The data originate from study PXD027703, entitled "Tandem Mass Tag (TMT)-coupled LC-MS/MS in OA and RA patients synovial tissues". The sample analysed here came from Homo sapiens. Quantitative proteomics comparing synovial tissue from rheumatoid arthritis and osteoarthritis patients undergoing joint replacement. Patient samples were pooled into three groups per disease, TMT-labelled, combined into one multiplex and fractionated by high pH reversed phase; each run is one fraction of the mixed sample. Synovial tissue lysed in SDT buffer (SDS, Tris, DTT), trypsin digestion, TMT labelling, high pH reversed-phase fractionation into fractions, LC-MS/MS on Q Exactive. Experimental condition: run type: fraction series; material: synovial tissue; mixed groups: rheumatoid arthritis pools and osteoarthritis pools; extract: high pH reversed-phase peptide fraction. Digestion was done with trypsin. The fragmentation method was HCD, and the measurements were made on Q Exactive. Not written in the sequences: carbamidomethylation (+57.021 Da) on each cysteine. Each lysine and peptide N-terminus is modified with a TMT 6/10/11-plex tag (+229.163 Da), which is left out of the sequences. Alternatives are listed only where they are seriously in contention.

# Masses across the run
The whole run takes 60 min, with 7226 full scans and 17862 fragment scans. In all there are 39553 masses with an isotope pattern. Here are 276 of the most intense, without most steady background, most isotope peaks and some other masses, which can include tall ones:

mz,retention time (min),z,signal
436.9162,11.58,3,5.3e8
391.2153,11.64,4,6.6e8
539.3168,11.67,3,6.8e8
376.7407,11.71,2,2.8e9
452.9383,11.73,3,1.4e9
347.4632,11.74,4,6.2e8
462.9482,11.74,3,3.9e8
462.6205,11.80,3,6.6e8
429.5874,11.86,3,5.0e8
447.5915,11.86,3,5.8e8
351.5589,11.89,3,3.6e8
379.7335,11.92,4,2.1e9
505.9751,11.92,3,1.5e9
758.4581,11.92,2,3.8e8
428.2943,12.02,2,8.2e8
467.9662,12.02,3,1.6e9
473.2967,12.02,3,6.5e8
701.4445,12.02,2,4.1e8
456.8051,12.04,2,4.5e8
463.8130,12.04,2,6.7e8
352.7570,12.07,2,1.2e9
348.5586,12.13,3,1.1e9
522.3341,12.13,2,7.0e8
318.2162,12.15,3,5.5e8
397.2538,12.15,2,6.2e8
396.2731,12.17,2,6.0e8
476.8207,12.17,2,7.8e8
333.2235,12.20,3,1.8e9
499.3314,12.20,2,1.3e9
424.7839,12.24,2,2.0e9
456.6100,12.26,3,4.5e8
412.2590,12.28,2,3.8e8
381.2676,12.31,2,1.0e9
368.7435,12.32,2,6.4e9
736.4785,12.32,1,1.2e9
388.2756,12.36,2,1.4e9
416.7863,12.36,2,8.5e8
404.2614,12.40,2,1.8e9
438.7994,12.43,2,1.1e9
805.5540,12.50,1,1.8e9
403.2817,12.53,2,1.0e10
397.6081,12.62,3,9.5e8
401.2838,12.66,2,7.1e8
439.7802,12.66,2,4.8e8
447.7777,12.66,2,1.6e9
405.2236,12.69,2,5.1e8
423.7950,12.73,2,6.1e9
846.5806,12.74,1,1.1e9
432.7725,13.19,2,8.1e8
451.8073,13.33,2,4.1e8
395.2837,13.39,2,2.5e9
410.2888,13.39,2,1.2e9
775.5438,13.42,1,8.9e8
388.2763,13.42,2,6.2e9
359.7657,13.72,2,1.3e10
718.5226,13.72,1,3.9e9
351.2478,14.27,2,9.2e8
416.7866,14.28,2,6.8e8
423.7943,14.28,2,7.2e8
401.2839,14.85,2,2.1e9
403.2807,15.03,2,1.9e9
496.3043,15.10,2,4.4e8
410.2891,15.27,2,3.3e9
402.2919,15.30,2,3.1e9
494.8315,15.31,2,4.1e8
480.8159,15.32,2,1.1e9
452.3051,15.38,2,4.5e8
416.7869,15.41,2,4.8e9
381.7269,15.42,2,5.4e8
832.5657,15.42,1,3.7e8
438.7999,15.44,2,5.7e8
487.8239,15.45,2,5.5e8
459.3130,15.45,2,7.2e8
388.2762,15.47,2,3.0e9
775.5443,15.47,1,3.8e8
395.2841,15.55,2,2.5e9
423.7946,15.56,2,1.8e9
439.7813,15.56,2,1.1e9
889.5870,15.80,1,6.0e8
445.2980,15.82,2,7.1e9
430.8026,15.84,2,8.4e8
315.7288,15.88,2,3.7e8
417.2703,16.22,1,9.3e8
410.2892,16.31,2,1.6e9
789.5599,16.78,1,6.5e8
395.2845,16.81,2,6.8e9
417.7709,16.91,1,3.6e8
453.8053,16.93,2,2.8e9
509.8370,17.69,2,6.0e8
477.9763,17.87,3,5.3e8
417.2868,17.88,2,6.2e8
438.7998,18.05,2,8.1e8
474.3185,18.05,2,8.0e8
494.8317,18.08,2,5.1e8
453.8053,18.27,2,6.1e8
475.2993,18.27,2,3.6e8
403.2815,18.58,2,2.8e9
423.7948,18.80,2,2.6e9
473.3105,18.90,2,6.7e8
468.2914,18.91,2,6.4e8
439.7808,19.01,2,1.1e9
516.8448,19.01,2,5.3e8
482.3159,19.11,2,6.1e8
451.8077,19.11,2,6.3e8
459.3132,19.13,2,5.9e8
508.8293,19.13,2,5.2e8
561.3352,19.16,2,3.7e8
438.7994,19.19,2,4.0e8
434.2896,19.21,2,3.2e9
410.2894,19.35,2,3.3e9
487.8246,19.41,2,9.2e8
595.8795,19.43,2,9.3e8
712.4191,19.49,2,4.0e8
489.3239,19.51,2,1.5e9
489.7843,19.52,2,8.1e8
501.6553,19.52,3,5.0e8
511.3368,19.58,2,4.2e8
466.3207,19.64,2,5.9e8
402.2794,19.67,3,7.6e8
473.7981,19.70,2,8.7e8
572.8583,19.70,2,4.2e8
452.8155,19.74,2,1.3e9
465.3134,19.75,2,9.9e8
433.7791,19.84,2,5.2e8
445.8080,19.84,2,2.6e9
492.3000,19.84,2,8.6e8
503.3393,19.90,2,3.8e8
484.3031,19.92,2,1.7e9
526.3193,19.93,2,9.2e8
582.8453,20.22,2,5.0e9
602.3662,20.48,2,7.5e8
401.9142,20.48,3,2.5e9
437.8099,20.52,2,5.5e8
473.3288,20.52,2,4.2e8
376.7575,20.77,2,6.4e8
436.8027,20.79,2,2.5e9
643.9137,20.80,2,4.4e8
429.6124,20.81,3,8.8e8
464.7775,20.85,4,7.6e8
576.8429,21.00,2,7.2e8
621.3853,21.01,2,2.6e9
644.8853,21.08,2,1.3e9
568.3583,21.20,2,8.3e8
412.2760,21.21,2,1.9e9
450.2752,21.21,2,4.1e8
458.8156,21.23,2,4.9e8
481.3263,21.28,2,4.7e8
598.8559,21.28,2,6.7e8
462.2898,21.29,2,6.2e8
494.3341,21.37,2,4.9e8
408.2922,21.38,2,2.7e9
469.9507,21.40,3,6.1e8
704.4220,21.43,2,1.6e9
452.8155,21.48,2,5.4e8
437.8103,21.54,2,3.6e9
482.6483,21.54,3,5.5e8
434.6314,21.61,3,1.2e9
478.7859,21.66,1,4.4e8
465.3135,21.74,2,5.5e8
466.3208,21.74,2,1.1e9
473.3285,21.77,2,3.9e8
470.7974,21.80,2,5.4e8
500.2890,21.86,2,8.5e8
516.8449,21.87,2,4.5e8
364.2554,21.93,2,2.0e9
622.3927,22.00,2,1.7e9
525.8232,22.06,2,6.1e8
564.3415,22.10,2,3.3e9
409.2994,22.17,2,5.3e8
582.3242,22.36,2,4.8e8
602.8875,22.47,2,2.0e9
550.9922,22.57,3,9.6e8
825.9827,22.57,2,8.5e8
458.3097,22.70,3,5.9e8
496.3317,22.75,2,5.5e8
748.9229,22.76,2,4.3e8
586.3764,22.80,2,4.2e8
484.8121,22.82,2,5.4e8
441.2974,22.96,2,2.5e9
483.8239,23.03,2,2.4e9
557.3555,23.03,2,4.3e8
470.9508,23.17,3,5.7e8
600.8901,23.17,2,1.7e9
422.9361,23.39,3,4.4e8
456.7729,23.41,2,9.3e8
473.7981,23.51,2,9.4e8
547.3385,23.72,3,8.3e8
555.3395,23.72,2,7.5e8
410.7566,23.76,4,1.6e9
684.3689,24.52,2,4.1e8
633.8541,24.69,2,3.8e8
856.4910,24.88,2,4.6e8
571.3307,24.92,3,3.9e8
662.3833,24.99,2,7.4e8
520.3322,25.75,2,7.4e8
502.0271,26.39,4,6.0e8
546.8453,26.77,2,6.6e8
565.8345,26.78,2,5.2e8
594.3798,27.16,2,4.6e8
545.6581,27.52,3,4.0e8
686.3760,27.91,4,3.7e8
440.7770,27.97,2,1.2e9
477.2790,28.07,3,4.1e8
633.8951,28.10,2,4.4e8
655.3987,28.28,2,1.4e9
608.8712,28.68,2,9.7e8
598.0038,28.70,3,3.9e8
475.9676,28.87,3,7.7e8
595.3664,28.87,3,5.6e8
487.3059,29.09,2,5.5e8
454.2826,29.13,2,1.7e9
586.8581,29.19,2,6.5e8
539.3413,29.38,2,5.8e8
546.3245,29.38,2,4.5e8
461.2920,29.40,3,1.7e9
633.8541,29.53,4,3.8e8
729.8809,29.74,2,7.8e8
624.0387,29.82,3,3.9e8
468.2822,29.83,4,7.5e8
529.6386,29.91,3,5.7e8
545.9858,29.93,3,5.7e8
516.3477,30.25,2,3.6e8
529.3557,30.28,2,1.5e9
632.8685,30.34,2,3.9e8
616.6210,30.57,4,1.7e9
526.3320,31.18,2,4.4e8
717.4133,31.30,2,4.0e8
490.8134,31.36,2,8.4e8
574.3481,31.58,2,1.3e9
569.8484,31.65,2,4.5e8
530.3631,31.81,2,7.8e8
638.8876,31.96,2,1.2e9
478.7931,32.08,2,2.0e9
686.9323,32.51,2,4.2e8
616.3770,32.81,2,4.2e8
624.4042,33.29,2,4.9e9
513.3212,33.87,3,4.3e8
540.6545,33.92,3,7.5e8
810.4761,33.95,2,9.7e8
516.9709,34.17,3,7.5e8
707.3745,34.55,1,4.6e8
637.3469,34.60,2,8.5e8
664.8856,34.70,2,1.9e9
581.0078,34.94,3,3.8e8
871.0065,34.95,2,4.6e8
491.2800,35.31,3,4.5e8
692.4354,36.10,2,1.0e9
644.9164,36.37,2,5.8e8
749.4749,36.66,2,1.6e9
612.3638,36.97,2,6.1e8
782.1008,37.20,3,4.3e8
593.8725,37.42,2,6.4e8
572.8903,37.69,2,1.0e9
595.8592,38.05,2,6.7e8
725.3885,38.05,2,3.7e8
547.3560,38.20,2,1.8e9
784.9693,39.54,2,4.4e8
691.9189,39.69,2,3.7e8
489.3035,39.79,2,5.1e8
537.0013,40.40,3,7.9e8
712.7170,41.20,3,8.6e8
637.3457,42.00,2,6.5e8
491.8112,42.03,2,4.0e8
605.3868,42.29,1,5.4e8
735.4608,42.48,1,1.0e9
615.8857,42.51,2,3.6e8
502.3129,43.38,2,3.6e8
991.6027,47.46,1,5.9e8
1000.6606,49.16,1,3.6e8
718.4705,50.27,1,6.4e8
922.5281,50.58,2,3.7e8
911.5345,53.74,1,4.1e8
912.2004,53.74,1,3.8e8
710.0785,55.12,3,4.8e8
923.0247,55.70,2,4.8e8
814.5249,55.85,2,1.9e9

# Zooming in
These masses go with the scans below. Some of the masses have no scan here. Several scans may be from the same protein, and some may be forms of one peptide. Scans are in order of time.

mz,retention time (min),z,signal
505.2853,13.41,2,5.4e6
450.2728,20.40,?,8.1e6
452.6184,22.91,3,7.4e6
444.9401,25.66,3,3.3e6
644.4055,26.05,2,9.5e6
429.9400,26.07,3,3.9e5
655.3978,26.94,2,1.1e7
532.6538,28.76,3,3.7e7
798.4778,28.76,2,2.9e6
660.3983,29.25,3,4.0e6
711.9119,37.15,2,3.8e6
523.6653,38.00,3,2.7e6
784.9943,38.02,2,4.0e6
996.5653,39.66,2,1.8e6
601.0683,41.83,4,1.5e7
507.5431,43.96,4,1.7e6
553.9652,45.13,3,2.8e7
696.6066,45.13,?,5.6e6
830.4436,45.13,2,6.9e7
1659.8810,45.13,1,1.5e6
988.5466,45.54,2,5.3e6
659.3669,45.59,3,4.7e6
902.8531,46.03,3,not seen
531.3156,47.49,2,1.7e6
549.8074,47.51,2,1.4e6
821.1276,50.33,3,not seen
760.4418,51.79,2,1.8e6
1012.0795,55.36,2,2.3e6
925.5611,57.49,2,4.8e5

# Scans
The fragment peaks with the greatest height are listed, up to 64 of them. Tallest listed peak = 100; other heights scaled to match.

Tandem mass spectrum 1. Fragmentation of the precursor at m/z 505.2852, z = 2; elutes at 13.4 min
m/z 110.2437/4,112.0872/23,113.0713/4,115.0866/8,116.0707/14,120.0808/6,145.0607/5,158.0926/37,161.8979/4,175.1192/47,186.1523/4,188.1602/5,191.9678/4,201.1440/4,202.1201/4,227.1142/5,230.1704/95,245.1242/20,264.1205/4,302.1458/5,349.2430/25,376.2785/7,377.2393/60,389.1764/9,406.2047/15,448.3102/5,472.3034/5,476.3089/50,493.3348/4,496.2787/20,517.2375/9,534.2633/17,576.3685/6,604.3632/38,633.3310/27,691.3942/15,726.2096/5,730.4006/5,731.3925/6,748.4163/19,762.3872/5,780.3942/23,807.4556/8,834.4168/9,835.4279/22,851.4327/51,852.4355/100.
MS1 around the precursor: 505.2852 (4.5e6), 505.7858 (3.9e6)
Best candidate: FVQSGSR
Confidence in the match: highly likely
From: Multifunctional procollagen lysine hydroxylase and glycosyltransferase LH3 (PLOD3, O60568)
Peak labels: 112.0872: Imm-R-NH3 | 120.0808: Imm-F | 145.0607: int SG | 158.0926: y1-NH3 | 175.1192: y1 | 230.1704: tag ion | 245.1242: y2-NH3 | 302.1458: y3-NH3 | 349.2430: a1 | 377.2393: b1 | 389.1764: y4-NH3 | 406.2047: y4 | 448.3102: a2 | 476.3089: b2 | 496.2787: parent-H2O^2+ | 517.2375: y5-NH3 | 534.2633: y5 | 576.3685: a3 | 604.3632: b3 | 633.3310: y6 | 691.3942: b4 | 731.3925: b5-NH3 | 748.4163: b5

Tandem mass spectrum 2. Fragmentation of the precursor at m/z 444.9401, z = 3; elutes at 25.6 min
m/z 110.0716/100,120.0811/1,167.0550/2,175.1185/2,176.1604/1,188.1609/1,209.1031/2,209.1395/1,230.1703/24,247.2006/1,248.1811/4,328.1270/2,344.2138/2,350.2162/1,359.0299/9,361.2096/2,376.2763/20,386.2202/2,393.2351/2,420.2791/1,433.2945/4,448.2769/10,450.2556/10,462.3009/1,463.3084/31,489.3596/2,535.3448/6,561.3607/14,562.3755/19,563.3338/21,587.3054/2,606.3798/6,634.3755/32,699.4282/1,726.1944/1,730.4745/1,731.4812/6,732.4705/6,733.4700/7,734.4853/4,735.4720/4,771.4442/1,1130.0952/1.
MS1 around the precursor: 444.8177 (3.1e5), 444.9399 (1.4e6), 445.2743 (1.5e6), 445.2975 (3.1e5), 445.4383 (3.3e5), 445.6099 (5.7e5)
Best candidate: YGLAHVSK
Confidence in the match: almost certain
From: Alpha-L-iduronidase (IDUA, P35475)
Peak labels: 110.0716: Imm-H | 209.1031: int AH | 230.1703: tag ion | 350.2162: y4^2+ | 376.2763: y1 | 386.2202: b5^2+ | 393.2351: b1 | 450.2556: b2 | 463.3084: y2 | 535.3448: a3 | 562.3755: y3 | 563.3338: b3 | 606.3798: a4 | 634.3755: b4 | 699.4282: y4 | 771.4442: b5

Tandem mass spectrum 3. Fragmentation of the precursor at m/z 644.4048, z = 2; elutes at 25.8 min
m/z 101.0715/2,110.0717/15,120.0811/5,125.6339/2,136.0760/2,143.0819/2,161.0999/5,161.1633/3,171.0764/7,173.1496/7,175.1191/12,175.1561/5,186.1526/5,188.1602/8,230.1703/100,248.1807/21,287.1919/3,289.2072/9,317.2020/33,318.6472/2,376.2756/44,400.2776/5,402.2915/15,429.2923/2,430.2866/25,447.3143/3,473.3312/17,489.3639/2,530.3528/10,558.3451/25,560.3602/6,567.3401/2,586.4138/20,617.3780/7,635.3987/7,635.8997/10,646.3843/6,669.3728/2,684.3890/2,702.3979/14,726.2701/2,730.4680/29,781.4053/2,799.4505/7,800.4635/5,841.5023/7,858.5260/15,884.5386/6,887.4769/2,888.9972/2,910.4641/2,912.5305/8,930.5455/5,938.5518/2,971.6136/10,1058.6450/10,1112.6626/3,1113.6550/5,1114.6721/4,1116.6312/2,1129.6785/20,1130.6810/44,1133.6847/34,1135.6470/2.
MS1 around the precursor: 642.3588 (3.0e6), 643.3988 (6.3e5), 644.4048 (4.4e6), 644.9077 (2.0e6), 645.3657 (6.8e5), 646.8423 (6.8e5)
Best candidate: SIQSGPLK
Confidence in the match: almost certain
From: MICOS complex subunit MIC60 (IMMT, Q16891)
Peak labels: 101.0715: Imm-Q | 230.1703: tag ion | 289.2072: a1 | 317.2020: b1 | 376.2756: y1 | 402.2915: a2 | 430.2866: b2 | 489.3639: y2 | 530.3528: a3 | 558.3451: b3 | 586.4138: y3 | 635.3987: parent-H2O^2+ | 635.8997: parent-H2O^2+ isotope | 684.3890: b5-H2O | 702.3979: b5 | 730.4680: y5 | 799.4505: b6 | 841.5023: y6-NH3 | 858.5260: y6 | 884.5386: a7 | 912.5305: b7 | 971.6136: y7

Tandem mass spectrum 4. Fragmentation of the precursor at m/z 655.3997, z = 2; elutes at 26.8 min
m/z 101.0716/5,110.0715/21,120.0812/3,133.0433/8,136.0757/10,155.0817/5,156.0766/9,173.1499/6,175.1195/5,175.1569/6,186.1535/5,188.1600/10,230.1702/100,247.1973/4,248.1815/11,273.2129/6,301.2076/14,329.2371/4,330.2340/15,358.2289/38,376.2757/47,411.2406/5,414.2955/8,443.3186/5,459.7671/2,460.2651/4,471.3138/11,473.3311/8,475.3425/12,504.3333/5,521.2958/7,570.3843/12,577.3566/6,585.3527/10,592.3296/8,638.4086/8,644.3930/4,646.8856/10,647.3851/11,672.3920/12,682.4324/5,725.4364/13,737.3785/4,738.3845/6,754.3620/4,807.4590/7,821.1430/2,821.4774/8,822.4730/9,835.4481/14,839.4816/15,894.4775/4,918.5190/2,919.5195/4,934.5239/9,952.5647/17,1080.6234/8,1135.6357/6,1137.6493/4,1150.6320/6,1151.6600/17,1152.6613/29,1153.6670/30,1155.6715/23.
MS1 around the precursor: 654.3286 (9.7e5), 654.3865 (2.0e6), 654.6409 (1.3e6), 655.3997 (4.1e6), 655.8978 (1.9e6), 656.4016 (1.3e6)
Best candidate: QINSYVK
Confidence in the match: almost certain
From: Corticosteroid-binding globulin (SERPINA6, P08185)
Peak labels: 101.0716: Imm-Q | 136.0757: Imm-Y | 230.1702: tag ion | 330.2340: a1 | 358.2289: b1 | 376.2757: y1 | 411.2406: y5-H2O^2+ | 443.3186: a2 | 471.3138: b2 | 475.3425: y2 | 585.3527: b3 | 638.4086: y3 | 644.3930: a4 | 646.8856: parent-NH3^2+ | 647.3851: parent-NH3^2+ isotope | 672.3920: b4 | 725.4364: y4 | 807.4590: a5 | 821.4774: y5-H2O | 835.4481: b5 | 839.4816: y5 | 934.5239: b6 | 952.5647: y6

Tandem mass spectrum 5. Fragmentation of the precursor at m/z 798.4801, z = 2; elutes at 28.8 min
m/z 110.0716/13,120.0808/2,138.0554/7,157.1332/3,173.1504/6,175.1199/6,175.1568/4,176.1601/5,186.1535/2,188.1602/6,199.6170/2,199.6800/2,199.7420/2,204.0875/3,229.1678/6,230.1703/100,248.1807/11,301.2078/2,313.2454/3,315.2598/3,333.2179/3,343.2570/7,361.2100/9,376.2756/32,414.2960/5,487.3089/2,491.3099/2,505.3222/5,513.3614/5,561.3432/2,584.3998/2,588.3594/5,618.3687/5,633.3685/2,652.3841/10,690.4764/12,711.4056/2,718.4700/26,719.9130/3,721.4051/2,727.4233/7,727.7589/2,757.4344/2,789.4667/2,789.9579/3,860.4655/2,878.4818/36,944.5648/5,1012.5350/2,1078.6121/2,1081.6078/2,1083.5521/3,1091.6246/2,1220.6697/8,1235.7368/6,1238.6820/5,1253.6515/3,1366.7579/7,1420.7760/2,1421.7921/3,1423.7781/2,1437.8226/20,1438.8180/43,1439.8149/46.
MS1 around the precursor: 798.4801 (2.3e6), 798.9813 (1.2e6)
Best candidate: MKPEFEK
Confidence in the match: highly likely
From: Protein disulfide-isomerase A5 (PDIA5, Q14554)
Peak labels: 120.0808: Imm-F | 230.1703: tag ion | 333.2179: a1 | 361.2100: b1 | 376.2756: y1 | 487.3089: y2-H2O | 505.3222: y2 | 618.3687: y6^2+ | 652.3841: y3 | 690.4764: a2 | 718.4700: b2 | 789.4667: parent-H2O^2+ | 789.9579: parent-NH3^2+ | 860.4655: y5-H2O | 878.4818: y5 | 944.5648: b4 | 1091.6246: b5 | 1220.6697: b6 | 1235.7368: y6

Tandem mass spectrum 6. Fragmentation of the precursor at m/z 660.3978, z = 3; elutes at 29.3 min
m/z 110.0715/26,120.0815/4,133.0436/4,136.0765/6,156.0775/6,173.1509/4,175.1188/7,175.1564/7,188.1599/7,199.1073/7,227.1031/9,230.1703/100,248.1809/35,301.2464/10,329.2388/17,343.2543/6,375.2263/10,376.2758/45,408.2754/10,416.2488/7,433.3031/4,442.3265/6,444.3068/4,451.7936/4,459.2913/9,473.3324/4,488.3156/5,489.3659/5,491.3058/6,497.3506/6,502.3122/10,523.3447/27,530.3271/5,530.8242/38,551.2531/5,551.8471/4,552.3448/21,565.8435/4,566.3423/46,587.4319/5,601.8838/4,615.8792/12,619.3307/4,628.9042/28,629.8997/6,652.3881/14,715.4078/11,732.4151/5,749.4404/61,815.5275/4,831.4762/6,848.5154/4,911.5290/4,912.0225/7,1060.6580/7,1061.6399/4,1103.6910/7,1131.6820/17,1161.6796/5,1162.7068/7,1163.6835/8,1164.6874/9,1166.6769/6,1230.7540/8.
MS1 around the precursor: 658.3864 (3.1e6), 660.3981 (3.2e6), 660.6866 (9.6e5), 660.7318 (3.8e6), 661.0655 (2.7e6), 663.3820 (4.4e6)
Best candidate: KVESTGAVPEFK
Confidence in the match: almost certain
From: Hydroxysteroid dehydrogenase-like protein 2 (HSDL2, Q6YN16)
Peak labels: 120.0815: Imm-F | 199.1073: int PE-CO | 227.1031: int PE | 230.1703: tag ion | 375.2263: y4^2+ | 376.2758: y1 | 408.2754: b3^2+ | 416.2488: y5-NH3^2+ | 451.7936: b4^2+ | 502.3122: b5^2+ | 523.3447: y2 | 530.8242: b6^2+ | 566.3423: b7^2+ | 587.4319: b1 | 615.8792: b8^2+ | 652.3881: y3 | 732.4151: y4-NH3 | 749.4404: y4 | 815.5275: b3 | 831.4762: y5-NH3 | 848.5154: y5 | 1060.6580: b6 | 1103.6910: a7 | 1131.6820: b7 | 1230.7540: b8

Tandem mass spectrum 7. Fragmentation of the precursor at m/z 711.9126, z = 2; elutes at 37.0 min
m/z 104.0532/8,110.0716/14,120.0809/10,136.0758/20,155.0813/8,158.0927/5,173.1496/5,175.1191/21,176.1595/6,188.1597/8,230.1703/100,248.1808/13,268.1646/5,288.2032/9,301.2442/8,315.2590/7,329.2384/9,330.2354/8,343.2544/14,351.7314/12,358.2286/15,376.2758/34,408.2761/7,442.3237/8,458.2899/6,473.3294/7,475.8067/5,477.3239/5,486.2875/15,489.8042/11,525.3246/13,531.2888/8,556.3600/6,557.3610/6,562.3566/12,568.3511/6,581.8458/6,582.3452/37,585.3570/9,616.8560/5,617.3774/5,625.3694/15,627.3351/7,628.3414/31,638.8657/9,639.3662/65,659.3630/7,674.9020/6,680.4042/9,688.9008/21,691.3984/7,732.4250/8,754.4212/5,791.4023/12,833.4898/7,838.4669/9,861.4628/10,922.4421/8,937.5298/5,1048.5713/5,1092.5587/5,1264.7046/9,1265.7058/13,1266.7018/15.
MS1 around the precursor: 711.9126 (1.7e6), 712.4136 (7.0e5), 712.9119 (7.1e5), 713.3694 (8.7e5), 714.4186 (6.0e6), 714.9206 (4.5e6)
Best candidate: QQVFEWK
Confidence in the match: almost certain
From: Alpha-L-iduronidase (IDUA, P35475)
Peak labels: 120.0809: Imm-F | 230.1703: tag ion | 330.2354: a1 | 358.2286: b1 | 376.2758: y1 | 458.2899: a2 | 486.2875: b2 | 557.3610: a3 | 562.3566: y2 | 585.3570: b3 | 691.3984: y3 | 732.4250: b4 | 838.4669: y4 | 861.4628: b5 | 937.5298: y5 | 1048.5713: y6-NH3

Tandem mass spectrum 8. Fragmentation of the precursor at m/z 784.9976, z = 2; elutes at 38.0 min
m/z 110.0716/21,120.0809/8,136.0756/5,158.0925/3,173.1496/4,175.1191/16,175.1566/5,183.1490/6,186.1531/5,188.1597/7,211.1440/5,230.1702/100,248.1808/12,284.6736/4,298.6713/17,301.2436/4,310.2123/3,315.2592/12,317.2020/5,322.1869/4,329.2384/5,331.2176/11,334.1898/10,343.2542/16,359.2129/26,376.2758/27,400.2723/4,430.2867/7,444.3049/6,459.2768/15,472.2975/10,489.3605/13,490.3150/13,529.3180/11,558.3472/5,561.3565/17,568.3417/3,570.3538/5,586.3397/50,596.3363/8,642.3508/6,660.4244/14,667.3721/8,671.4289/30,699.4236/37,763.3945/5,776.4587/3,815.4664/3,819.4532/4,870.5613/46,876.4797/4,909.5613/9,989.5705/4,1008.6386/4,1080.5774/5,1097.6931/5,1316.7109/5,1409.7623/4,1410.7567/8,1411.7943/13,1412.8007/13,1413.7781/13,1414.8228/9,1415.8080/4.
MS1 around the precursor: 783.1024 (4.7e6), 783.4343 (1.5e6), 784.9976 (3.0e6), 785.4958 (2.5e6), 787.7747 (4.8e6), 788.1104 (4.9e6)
Best candidate: ELGGIPIVANK
Confidence in the match: highly likely
From: Armadillo repeat-containing protein 10 (ARMC10, Q8N2F6)
Peak labels: 230.1702: tag ion | 310.2123: int PIV | 331.2176: a1 | 359.2129: b1 | 376.2758: y1 | 444.3049: a2 | 472.2975: b2 | 490.3150: y2 | 529.3180: b3 | 558.3472: a4 | 561.3565: y3 | 586.3397: b4 | 660.4244: y4 | 671.4289: a5 | 699.4236: b5 | 870.5613: y6 | 909.5613: b7 | 1008.6386: b8 | 1097.6931: y9
Further peaks fit a co-eluting peptide: ASAHAITGPPTELITSEVTAR, 3+, precursor 784.43. Ions: 175.1191: y1 | 459.2768: b3 | 596.3363: b4 | 667.3721: b5 | 763.3945: y7 | 876.4797: y8 | 1316.7109: y12

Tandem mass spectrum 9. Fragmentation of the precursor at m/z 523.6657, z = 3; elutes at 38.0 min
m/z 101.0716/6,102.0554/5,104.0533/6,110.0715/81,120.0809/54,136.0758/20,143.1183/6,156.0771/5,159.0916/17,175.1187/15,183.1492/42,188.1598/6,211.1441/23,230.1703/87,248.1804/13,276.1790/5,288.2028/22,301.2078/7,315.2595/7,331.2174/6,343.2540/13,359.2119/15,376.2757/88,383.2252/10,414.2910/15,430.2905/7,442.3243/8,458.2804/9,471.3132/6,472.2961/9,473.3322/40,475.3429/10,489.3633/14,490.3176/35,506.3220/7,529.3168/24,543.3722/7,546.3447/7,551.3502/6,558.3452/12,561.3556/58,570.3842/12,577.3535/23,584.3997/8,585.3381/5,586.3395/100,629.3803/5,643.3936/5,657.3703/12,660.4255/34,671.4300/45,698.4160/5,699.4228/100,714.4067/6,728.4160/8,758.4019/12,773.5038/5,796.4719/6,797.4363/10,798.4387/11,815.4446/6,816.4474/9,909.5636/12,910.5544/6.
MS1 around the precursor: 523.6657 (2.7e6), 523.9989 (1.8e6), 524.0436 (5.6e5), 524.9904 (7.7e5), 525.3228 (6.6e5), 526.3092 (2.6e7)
Same neutral mass as scan 8, in a different charge state and at about the same time. Shared peaks include scan 8's b3, b4, b5, b7, y1, y2, y3 and y4.
Best candidate: ELGGIPIVANK
Confidence in the match: almost certain
From: Armadillo repeat-containing protein 10 (ARMC10, Q8N2F6)
Peak labels: 102.0554: Imm-E | 230.1703: tag ion | 331.2174: a1 | 359.2119: b1 | 376.2757: y1 | 472.2961: b2 | 490.3176: y2 | 529.3168: b3 | 558.3452: a4 | 561.3556: y3 | 586.3395: b4 | 643.3936: y4-NH3 | 660.4255: y4 | 671.4300: a5 | 699.4228: b5 | 773.5038: y5 | 796.4719: b6 | 909.5636: b7

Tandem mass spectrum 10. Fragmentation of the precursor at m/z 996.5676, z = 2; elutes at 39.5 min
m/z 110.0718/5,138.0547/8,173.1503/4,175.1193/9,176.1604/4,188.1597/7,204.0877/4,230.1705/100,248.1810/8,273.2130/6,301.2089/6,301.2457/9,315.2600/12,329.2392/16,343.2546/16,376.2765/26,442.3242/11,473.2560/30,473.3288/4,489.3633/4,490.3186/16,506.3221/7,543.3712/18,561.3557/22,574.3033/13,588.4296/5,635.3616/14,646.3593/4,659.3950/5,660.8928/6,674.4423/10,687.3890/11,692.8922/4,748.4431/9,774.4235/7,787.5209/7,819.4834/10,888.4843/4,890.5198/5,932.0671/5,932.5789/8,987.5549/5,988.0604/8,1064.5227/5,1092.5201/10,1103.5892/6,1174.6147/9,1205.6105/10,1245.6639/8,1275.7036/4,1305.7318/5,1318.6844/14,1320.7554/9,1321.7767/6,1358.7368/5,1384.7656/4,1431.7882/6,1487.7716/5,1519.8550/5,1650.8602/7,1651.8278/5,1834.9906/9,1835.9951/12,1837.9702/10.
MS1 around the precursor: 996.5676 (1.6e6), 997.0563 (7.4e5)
Best candidate: AGDTLSGTCLLIANK
Confidence in the match: almost certain
From: Histone-arginine methyltransferase CARM1 (CARM1, Q86X55)
Peak labels: 230.1705: tag ion | 273.2130: a1 | 301.2089: b1 | 376.2765: y1 | 473.2560: b3 | 490.3186: y2 | 561.3557: y3 | 574.3033: b4 | 659.3950: a5 | 674.4423: y4 | 687.3890: b5 | 774.4235: b6 | 787.5209: y5 | 987.5549: parent-H2O^2+ | 988.0604: parent-NH3^2+ | 1064.5227: a9 | 1092.5201: b9 | 1205.6105: b10 | 1305.7318: y10 | 1318.6844: b11 | 1431.7882: b12 | 1519.8550: y12
Further peaks fit a co-eluting peptide: IYELAAGGTAVGTGLNTR, 2+, precursor 997.05. Ions: 175.1193: y1 | 635.3616: b3 | 748.4431: b4 | 819.4834: b5 | 888.4843: y9 | 890.5198: b6 | 1174.6147: y13 | 1358.7368: y15

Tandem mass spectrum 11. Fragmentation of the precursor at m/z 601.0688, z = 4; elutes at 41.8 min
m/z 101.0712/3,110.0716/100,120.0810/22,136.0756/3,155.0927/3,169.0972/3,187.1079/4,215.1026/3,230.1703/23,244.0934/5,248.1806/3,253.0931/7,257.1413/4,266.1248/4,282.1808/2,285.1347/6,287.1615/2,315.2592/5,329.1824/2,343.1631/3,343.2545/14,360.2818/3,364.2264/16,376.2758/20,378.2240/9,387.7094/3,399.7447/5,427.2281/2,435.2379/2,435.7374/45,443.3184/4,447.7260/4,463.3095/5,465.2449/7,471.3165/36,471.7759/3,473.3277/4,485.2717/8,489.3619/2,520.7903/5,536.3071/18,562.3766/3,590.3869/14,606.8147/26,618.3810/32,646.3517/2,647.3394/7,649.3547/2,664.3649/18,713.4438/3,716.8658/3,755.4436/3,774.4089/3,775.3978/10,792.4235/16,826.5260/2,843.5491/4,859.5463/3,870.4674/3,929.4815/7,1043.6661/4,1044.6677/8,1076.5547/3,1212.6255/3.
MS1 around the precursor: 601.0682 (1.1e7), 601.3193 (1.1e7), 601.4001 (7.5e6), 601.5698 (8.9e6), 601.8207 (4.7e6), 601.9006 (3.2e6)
Best candidate: LQFHDVAGDIFHQQCK
Confidence in the match: almost certain
From: Glucose-6-phosphate 1-dehydrogenase (G6PD, P11413)
Peak labels: 101.0712: Imm-Q | 110.0716: Imm-H | 120.0810: Imm-F | 187.1079: int DV-CO | 215.1026: int DV | 230.1703: tag ion | 244.0934: int AGD | 253.0931: int HD | 257.1413: int FH-CO | 266.1248: int HQ | 285.1347: int FH | 315.2592: a1 | 343.1631: int DVAG | 343.2545: b1 | 376.2758: y1 | 378.2240: b4^2+ | 427.2281: b5-NH3^2+ | 435.7374: b5^2+ | 443.3184: a2 | 465.2449: y5^2+ | 471.3165: b2 | 485.2717: b6^2+ | 520.7903: b7^2+ | 536.3071: y2 | 590.3869: a3 | 606.8147: b9^2+ | 618.3810: b3 | 646.3517: y3-H2O | 647.3394: y3-NH3 | 664.3649: y3 | 716.8658: y10^2+ | 755.4436: b4 | 774.4089: y4-H2O | 775.3978: y4-NH3 | 792.4235: y4 | 870.4674: b5 | 929.4815: y5 | 1076.5547: y6 | 1212.6255: b9

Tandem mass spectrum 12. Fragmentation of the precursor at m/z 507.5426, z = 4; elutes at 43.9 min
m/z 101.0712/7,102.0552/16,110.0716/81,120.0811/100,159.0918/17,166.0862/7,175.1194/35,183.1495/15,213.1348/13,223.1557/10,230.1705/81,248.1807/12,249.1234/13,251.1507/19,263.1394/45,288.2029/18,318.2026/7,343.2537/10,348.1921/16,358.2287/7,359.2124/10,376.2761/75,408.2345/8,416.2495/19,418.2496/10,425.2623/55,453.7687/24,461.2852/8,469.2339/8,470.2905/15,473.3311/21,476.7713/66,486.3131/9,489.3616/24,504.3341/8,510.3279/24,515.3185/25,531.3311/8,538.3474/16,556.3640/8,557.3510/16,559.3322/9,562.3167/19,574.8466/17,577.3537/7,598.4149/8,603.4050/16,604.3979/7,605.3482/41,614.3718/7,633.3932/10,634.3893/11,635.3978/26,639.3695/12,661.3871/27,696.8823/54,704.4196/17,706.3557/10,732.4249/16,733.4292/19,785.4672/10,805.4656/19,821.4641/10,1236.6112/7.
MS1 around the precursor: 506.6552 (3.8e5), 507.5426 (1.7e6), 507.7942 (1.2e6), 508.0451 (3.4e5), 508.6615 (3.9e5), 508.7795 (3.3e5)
Best candidate: WVFKEEDPIHLR
Confidence in the match: almost certain
From: Low affinity immunoglobulin gamma Fc region receptor III-A (FCGR3A, P08637) (or a close relative)
Peak labels: 102.0552: Imm-E | 110.0716: Imm-H | 120.0811: Imm-F | 159.0918: Imm-W | 175.1194: y1 | 213.1348: y3^2+ | 223.1557: int IH-CO | 230.1705: tag ion | 251.1507: int IH | 288.2029: y2 | 318.2026: y5^2+ | 408.2345: y3-NH3 | 416.2495: b1 | 425.2623: y3 | 461.2852: int PIHL | 510.3279: b4^2+ | 515.3185: b2 | 538.3474: y4 | 574.8466: b5^2+ | 604.3979: int VFK | 634.3893: a3 | 635.3978: y5 | 639.3695: b6^2+ | 696.8823: b7^2+

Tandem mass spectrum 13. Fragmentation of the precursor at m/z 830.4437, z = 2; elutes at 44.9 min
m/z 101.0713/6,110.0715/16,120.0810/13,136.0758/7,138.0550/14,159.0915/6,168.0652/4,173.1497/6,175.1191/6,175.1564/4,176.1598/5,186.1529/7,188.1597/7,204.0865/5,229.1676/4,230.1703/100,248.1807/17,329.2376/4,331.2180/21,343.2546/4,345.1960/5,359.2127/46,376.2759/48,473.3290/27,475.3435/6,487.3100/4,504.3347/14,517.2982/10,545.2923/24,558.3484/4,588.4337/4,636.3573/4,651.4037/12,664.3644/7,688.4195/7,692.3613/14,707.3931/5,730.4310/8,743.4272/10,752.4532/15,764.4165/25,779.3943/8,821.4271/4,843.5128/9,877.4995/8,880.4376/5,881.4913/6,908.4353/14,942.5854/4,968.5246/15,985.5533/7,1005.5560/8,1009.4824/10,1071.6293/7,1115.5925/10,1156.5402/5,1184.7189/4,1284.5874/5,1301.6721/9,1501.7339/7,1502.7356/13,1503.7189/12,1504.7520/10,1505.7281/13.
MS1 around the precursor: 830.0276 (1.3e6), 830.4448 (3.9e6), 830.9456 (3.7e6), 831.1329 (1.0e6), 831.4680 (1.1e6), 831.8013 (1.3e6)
Best candidate: EWFSETFQK
Confidence in the match: almost certain
From: Apolipoprotein C-I (APOC1, P02654)
Peak labels: 101.0713: Imm-Q | 120.0810: Imm-F | 159.0915: Imm-W | 230.1703: tag ion | 331.2180: a1 | 359.2127: b1 | 376.2759: y1 | 487.3100: y2-NH3 | 504.3347: y2 | 517.2982: a2 | 545.2923: b2 | 651.4037: y3 | 664.3644: a3 | 692.3613: b3 | 752.4532: y4 | 779.3943: b4 | 880.4376: a5 | 881.4913: y5 | 908.4353: b5 | 968.5246: y6 | 1009.4824: b6 | 1115.5925: y7 | 1301.6721: y8

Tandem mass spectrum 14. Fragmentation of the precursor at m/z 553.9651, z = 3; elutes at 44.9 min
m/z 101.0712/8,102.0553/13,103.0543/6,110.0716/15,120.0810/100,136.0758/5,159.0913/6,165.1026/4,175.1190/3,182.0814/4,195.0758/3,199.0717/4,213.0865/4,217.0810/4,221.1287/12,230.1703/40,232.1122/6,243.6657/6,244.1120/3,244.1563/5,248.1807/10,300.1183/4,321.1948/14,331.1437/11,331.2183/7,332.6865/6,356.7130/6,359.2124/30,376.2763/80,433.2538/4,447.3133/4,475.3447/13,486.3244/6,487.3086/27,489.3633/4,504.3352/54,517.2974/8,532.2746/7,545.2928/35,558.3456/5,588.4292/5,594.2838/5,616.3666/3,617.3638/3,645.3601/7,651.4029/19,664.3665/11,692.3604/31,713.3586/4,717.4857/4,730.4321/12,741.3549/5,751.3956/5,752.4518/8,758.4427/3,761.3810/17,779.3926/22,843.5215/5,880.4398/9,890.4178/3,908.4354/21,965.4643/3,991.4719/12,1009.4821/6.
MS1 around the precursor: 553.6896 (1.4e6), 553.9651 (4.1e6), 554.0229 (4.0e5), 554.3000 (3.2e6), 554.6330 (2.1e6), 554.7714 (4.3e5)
Same neutral mass as scan 13, in a different charge state and at about the same time. The peaks in common include scan 13's b3, b4, b5, b6, y1, y2, y3 and y4.
Best candidate: EWFSETFQK
Confidence in the match: almost certain
From: Apolipoprotein C-I (APOC1, P02654)
Peak labels: 101.0712: Imm-Q | 102.0553: Imm-E | 120.0810: Imm-F | 159.0913: Imm-W | 199.0717: int SE-H2O | 217.0810: int SE | 230.1703: tag ion | 244.1563: y2-NH3^2+ | 331.2183: a1 | 359.2124: b1 | 376.2763: y1 | 486.3244: y2-H2O | 487.3086: y2-NH3 | 504.3352: y2 | 517.2974: a2 | 545.2928: b2 | 651.4029: y3 | 664.3665: a3 | 692.3604: b3 | 751.3956: a4 | 752.4518: y4 | 761.3810: b4-H2O | 779.3926: b4 | 880.4398: a5 | 890.4178: b5-H2O | 908.4354: b5 | 991.4719: b6-H2O | 1009.4821: b6

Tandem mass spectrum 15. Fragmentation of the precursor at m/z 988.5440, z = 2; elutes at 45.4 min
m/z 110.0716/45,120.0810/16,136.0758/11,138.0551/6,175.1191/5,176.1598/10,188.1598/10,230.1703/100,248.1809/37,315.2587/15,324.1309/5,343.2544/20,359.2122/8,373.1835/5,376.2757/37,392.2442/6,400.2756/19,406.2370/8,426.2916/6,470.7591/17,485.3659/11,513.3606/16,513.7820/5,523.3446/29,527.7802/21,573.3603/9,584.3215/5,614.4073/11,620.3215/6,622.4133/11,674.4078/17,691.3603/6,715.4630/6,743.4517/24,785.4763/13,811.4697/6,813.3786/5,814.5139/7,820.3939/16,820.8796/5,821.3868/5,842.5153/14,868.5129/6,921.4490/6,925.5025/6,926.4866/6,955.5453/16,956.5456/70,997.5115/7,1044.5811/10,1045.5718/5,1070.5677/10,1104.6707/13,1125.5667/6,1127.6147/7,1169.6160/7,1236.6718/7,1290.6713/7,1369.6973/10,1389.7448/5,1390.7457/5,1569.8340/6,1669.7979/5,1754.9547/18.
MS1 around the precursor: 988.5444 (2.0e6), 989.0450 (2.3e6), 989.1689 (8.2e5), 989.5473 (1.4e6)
Best candidate: LGLTEVDSM(ox)YVFK
Confidence in the match: almost certain
From: Calsequestrin-1 (CASQ1, P31415)
Peak labels: 120.0810: Imm-F | 136.0758: Imm-Y | 230.1703: tag ion | 315.2587: a1 | 343.2544: b1 | 376.2757: y1 | 400.2756: b2 | 485.3659: a3 | 513.3606: b3 | 523.3446: y2 | 614.4073: b4 | 622.4133: y3 | 743.4517: b5 | 785.4763: y4 | 842.5153: b6 | 868.5129: y5-CH4SO | 955.5453: y6-CH4SO | 956.5456: parent-CH4SO^2+ | 1044.5811: b8 | 1070.5677: y7-CH4SO | 1127.6147: b9-CH4SO | 1290.6713: b10-CH4SO | 1389.7448: b11-CH4SO | 1390.7457: b11-CH4SO isotope | 1569.8340: y12-CH4SO

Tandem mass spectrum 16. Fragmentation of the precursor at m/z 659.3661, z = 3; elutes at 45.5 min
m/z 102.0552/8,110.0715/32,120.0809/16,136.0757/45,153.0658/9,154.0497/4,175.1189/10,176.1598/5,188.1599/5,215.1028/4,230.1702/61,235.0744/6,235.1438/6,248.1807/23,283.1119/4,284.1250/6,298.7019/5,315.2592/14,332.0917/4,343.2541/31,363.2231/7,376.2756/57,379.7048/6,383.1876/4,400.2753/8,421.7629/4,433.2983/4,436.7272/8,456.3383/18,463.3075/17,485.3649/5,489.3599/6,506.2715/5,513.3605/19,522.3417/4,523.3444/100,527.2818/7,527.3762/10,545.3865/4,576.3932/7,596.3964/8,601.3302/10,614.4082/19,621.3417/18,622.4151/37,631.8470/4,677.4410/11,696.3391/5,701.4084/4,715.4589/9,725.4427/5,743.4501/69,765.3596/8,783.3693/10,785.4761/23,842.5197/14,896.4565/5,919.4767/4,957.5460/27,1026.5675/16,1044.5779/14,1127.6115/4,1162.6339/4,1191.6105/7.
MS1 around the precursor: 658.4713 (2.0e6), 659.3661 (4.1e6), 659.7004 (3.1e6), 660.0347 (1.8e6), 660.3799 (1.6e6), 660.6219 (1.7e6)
Same neutral mass as scan 15, in a different charge state and at about the same time. Recurring here: that scan's b4, b5, b6, b8, y1, y2, y3 and y4.
Best candidate: LGLTEVDSM(ox)YVFK
Confidence in the match: almost certain
From: Calsequestrin-1 (CASQ1, P31415)
Peak labels: 102.0552: Imm-E | 120.0809: Imm-F | 136.0757: Imm-Y | 215.1028: int VD | 230.1702: tag ion | 235.0744: int SM(ox) | 315.2592: a1 | 343.2541: b1 | 376.2756: y1 | 400.2753: b2 | 485.3649: a3 | 513.3605: b3 | 523.3444: y2 | 596.3964: b4-H2O | 614.4082: b4 | 622.4151: y3 | 715.4589: a5 | 725.4427: b5-H2O | 743.4501: b5 | 785.4761: y4 | 842.5197: b6 | 957.5460: b7 | 1026.5675: b8-H2O | 1044.5779: b8 | 1127.6115: b9-CH4SO | 1191.6105: b9

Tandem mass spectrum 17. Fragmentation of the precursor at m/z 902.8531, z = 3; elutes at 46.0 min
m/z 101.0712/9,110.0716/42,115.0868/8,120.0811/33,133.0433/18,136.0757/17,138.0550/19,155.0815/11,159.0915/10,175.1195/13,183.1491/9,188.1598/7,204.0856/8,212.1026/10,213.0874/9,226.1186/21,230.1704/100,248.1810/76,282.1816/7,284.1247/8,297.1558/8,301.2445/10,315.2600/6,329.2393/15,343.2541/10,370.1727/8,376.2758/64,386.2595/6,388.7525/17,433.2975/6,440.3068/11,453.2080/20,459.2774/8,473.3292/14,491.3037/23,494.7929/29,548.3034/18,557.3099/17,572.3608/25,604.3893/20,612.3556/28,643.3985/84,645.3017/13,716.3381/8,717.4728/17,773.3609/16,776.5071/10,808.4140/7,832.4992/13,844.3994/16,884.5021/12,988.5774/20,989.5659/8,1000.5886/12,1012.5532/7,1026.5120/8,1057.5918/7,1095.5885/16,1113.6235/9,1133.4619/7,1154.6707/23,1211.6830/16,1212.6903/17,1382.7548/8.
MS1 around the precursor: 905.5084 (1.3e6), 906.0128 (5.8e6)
Best candidate: TQIAPGSQTVLGIGPGPADLIDK
Confidence in the match: almost certain
From: Peptidyl-tRNA hydrolase 2, mitochondrial (PTRH2, Q9Y3E5)
Peak labels: 101.0712: Imm-Q | 212.1026: int GPG | 226.1186: int APG | 230.1704: tag ion | 282.1816: int IAP | 284.1247: int PAD | 370.1727: int PGSQ | 376.2758: y1 | 459.2774: b2 | 491.3037: y2 | 572.3608: b3 | 604.3893: y3 | 643.3985: b4 | 717.4728: y4 | 832.4992: y5 | 884.5021: b7 | 1000.5886: y7 | 1012.5532: b8 | 1113.6235: b9 | 1154.6707: y9 | 1211.6830: y10 | 1212.6903: b10

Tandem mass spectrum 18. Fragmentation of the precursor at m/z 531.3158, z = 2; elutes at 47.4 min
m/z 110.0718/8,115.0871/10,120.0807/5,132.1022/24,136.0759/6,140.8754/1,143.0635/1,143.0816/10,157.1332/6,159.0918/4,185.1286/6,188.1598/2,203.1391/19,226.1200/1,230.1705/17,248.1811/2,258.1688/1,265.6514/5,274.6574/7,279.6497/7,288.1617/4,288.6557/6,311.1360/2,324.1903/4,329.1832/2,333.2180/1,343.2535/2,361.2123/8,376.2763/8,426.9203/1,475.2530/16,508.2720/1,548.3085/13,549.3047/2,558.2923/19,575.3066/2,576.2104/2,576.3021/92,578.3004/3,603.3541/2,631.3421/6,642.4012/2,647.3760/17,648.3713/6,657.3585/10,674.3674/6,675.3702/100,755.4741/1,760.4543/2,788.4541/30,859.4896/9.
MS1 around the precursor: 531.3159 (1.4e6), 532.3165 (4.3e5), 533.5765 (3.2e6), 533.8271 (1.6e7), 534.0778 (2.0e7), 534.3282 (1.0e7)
Best candidate: MNTVIAAL
Confidence in the match: almost certain
From: Corticosteroid-binding globulin (SERPINA6, P08185)
Peak labels: 115.0871: int AA-CO | 132.1022: y1 | 143.0816: int AA | 185.1286: y2-H2O | 203.1391: y2 | 230.1705: tag ion | 333.2180: a1 | 361.2123: b1 | 475.2530: b2 | 548.3085: a3 | 558.2923: b3-H2O | 576.3021: b3 | 647.3760: a4 | 657.3585: b4-H2O | 675.3702: b4 | 760.4543: a5 | 788.4541: b5 | 859.4896: b6

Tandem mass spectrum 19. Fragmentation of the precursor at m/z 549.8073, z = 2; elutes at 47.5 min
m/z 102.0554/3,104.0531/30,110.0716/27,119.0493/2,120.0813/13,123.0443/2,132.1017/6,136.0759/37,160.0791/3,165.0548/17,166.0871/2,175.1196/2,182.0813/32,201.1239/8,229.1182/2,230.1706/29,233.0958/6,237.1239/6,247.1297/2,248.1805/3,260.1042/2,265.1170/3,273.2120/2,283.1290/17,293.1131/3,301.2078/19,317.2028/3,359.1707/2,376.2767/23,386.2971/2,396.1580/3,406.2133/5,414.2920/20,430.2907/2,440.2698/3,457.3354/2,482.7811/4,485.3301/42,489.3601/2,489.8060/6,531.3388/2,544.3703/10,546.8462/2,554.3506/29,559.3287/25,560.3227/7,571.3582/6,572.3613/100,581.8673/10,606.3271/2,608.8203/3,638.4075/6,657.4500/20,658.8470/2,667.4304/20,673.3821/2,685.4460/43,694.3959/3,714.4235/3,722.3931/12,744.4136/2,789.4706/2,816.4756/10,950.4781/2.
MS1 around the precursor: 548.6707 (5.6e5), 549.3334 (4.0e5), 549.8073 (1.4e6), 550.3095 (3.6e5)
Best candidate: ALASLMTY
Confidence in the match: almost certain
From: Glutamate dehydrogenase 1, mitochondrial (GLUD1, P00367) (or a close relative)
Peak labels: 104.0531: Imm-M | 136.0759: Imm-Y | 182.0813: y1 | 201.1239: int SL | 230.1706: tag ion | 233.0958: int MT | 265.1170: y2-H2O | 273.2120: a1 | 283.1290: y2 | 301.2078: b1 | 386.2971: a2 | 396.1580: y3-H2O | 414.2920: b2 | 457.3354: a3 | 485.3301: b3 | 544.3703: a4 | 554.3506: b4-H2O | 572.3613: b4 | 657.4500: a5 | 667.4304: b5-H2O | 685.4460: b5

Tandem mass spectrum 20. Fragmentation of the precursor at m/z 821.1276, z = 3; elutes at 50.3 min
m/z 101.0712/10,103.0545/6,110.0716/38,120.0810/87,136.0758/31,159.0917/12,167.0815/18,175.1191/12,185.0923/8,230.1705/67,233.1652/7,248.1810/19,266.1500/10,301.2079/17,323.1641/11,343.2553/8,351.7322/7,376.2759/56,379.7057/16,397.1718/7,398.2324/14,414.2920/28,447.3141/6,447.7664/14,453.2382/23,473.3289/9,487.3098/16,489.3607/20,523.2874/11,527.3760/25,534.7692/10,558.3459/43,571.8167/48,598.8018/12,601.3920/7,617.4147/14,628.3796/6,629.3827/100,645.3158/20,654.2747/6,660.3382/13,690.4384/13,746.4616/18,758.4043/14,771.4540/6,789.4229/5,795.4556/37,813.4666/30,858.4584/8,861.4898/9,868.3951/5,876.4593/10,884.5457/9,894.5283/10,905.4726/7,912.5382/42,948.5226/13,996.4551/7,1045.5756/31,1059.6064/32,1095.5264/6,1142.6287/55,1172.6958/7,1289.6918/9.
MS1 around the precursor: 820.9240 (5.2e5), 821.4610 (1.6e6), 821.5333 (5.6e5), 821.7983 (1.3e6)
Best candidate: GTVAAPSVFIFPPSDEQLK
Confidence in the match: almost certain
From: Immunoglobulin kappa light chain (P0DOX7)
Peak labels: 101.0712: Imm-Q | 120.0810: Imm-F | 167.0815: int PS-H2O | 185.0923: int PS | 230.1705: tag ion | 376.2759: y1 | 397.1718: int PPSD | 487.3098: b3 | 489.3607: y2 | 523.2874: y7^2+ | 558.3459: b4 | 571.8167: y8^2+ | 601.3920: a5 | 617.4147: y3 | 629.3827: b5 | 654.2747: int PPSDEQ | 746.4616: y4 | 795.4556: b7-H2O | 813.4666: b7 | 861.4898: y5 | 884.5457: a8 | 894.5283: b8-H2O | 912.5382: b8 | 948.5226: y6 | 1045.5756: y7 | 1059.6064: b9 | 1142.6287: y8 | 1172.6958: b10 | 1289.6918: y9

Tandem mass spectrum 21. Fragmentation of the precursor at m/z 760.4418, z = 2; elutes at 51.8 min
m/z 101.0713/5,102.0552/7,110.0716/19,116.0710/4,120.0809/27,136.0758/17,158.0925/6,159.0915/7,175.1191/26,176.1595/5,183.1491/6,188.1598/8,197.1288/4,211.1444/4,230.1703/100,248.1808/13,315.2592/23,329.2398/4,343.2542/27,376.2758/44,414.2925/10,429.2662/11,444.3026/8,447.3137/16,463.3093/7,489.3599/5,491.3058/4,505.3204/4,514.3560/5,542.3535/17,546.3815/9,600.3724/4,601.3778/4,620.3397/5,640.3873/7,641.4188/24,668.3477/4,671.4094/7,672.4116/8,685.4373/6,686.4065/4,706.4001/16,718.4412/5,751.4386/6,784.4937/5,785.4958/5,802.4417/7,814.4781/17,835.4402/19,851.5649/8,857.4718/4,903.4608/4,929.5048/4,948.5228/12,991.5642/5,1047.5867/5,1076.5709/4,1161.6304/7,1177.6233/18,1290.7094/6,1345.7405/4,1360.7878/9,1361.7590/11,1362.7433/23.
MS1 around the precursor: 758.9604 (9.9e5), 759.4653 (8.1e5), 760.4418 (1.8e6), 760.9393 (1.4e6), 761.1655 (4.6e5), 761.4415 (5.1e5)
Best candidate: ITFDEIVNIAR
Confidence in the match: almost certain
From: Large ribosomal subunit protein uL11 (RPL12, P30050)
Peak labels: 102.0552: Imm-E | 120.0809: Imm-F | 158.0925: y1-NH3 | 175.1191: y1 | 230.1703: tag ion | 315.2592: a1 | 343.2542: b1 | 444.3026: b2 | 685.4373: y6 | 706.4001: b4 | 751.4386: parent-H2O^2+ | 814.4781: y7 | 835.4402: b5 | 929.5048: y8 | 948.5228: b6 | 1047.5867: b7 | 1076.5709: y9 | 1161.6304: b8 | 1177.6233: y10

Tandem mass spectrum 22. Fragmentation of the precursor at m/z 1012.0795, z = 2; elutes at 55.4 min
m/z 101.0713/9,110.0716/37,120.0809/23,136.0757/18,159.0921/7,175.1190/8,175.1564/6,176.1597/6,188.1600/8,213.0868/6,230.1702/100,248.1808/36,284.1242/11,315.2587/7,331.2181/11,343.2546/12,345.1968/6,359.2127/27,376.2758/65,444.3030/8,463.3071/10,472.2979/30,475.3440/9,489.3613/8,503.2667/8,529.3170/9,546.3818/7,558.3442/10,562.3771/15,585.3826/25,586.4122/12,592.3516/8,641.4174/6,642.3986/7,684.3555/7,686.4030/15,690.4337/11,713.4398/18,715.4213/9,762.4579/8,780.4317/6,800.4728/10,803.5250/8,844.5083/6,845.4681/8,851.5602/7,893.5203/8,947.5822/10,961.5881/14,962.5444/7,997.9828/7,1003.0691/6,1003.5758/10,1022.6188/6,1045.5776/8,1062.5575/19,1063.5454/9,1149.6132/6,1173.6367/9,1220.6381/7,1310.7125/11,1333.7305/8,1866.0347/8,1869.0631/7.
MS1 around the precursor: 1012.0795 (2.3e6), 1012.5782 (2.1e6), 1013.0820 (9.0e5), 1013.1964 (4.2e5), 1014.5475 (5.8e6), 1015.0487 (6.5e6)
Best candidate: ELLQSFDSALQSVK
Confidence in the match: almost certain
From: E3 SUMO-protein ligase RanBP2 (RANBP2, P49792)
Peak labels: 101.0713: Imm-Q | 120.0809: Imm-F | 230.1702: tag ion | 331.2181: a1 | 359.2127: b1 | 376.2758: y1 | 444.3030: a2 | 472.2979: b2 | 475.3440: y2 | 562.3771: y3 | 585.3826: b3 | 690.4337: y4 | 713.4398: b4 | 800.4728: b5 | 803.5250: y5 | 961.5881: y7 | 1003.0691: parent-H2O^2+ | 1003.5758: parent-H2O^2+ isotope | 1220.6381: b9 | 1310.7125: y10 | 1333.7305: b10

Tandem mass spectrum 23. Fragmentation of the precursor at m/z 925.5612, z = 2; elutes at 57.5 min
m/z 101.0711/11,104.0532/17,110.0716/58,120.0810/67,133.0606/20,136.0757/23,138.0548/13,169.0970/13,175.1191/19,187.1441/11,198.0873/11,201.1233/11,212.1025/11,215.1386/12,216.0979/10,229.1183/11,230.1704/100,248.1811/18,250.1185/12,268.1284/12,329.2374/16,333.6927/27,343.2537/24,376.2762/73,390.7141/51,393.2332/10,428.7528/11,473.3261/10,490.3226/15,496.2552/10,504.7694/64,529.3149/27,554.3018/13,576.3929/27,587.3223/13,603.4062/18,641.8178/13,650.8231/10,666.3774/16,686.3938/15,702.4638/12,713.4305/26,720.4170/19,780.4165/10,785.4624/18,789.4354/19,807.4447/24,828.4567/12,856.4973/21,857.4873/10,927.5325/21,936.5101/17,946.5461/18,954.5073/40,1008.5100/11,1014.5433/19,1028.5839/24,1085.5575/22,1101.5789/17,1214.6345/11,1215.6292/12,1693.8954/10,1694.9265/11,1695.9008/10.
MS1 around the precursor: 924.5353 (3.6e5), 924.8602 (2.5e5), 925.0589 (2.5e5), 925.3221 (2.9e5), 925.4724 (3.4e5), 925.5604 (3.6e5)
Best candidate: LFLVEDLVDSLK as its M+1 isotope
Confidence in the match: more likely than not
Other candidates: LFLVQ(deam)DLVDSLK as its M+1 isotope, less likely
Peak labels, assuming the first: 120.0810: Imm-F | 230.1704: tag ion | 343.2537: b1 | 376.2762: y1 | 490.3226: b2 | 576.3929: y3 | 603.4062: b3 | 946.5461: b6

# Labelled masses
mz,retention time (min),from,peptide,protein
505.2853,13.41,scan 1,FVQSGSR,PLOD3
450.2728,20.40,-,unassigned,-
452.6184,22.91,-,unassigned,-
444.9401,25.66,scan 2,YGLAHVSK,IDUA
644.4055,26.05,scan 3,SIQSGPLK,IMMT
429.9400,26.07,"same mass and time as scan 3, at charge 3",SIQSGPLK,IMMT
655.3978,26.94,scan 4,QINSYVK,SERPINA6
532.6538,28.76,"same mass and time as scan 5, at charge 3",MKPEFEK,PDIA5
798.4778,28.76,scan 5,MKPEFEK,PDIA5
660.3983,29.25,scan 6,KVESTGAVPEFK,HSDL2
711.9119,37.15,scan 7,QQVFEWK,IDUA
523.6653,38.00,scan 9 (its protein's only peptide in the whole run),ELGGIPIVANK,ARMC10 (rests on one peptide)
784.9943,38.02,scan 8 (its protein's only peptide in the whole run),ELGGIPIVANK,ARMC10 (rests on one peptide)
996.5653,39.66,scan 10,AGDTLSGTCLLIANK,CARM1
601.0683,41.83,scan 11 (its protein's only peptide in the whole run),LQFHDVAGDIFHQQCK,G6PD (rests on one peptide)
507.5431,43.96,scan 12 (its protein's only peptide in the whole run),WVFKEEDPIHLR,FCGR3A (or a close relative) (rests on one peptide)
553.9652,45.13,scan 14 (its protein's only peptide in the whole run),EWFSETFQK,APOC1 (rests on one peptide)
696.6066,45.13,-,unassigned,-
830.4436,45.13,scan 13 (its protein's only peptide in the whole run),EWFSETFQK,APOC1 (rests on one peptide)
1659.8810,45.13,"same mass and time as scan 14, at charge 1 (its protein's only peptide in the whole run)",EWFSETFQK,APOC1 (rests on one peptide)
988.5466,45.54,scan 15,LGLTEVDSM(ox)YVFK,CASQ1
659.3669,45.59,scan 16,LGLTEVDSM(ox)YVFK,CASQ1
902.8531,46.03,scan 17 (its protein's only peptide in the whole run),TQIAPGSQTVLGIGPGPADLIDK,PTRH2 (rests on one peptide)
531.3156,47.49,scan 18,MNTVIAAL,SERPINA6
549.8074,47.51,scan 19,ALASLMTY,GLUD1 (or a close relative)
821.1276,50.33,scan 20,GTVAAPSVFIFPPSDEQLK,Immunoglobulin kappa light chain (P0DOX7)
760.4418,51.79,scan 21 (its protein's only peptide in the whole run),ITFDEIVNIAR,RPL12 (rests on one peptide)
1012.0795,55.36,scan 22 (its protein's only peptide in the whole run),ELLQSFDSALQSVK,RANBP2 (rests on one peptide)
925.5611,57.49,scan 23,LFLVEDLVDSLK as its M+1 isotope (uncertain),-

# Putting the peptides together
- Scans 2 and 7: 2 peptides of Alpha-L-iduronidase (IDUA, P35475). These scans cover residues 147-153 and 167-174 of its 653 residues.
- Scans 4 and 18: 2 peptides of Corticosteroid-binding globulin (SERPINA6, P08185). These scans cover residues 169-175 and 273-280 of its 405 residues.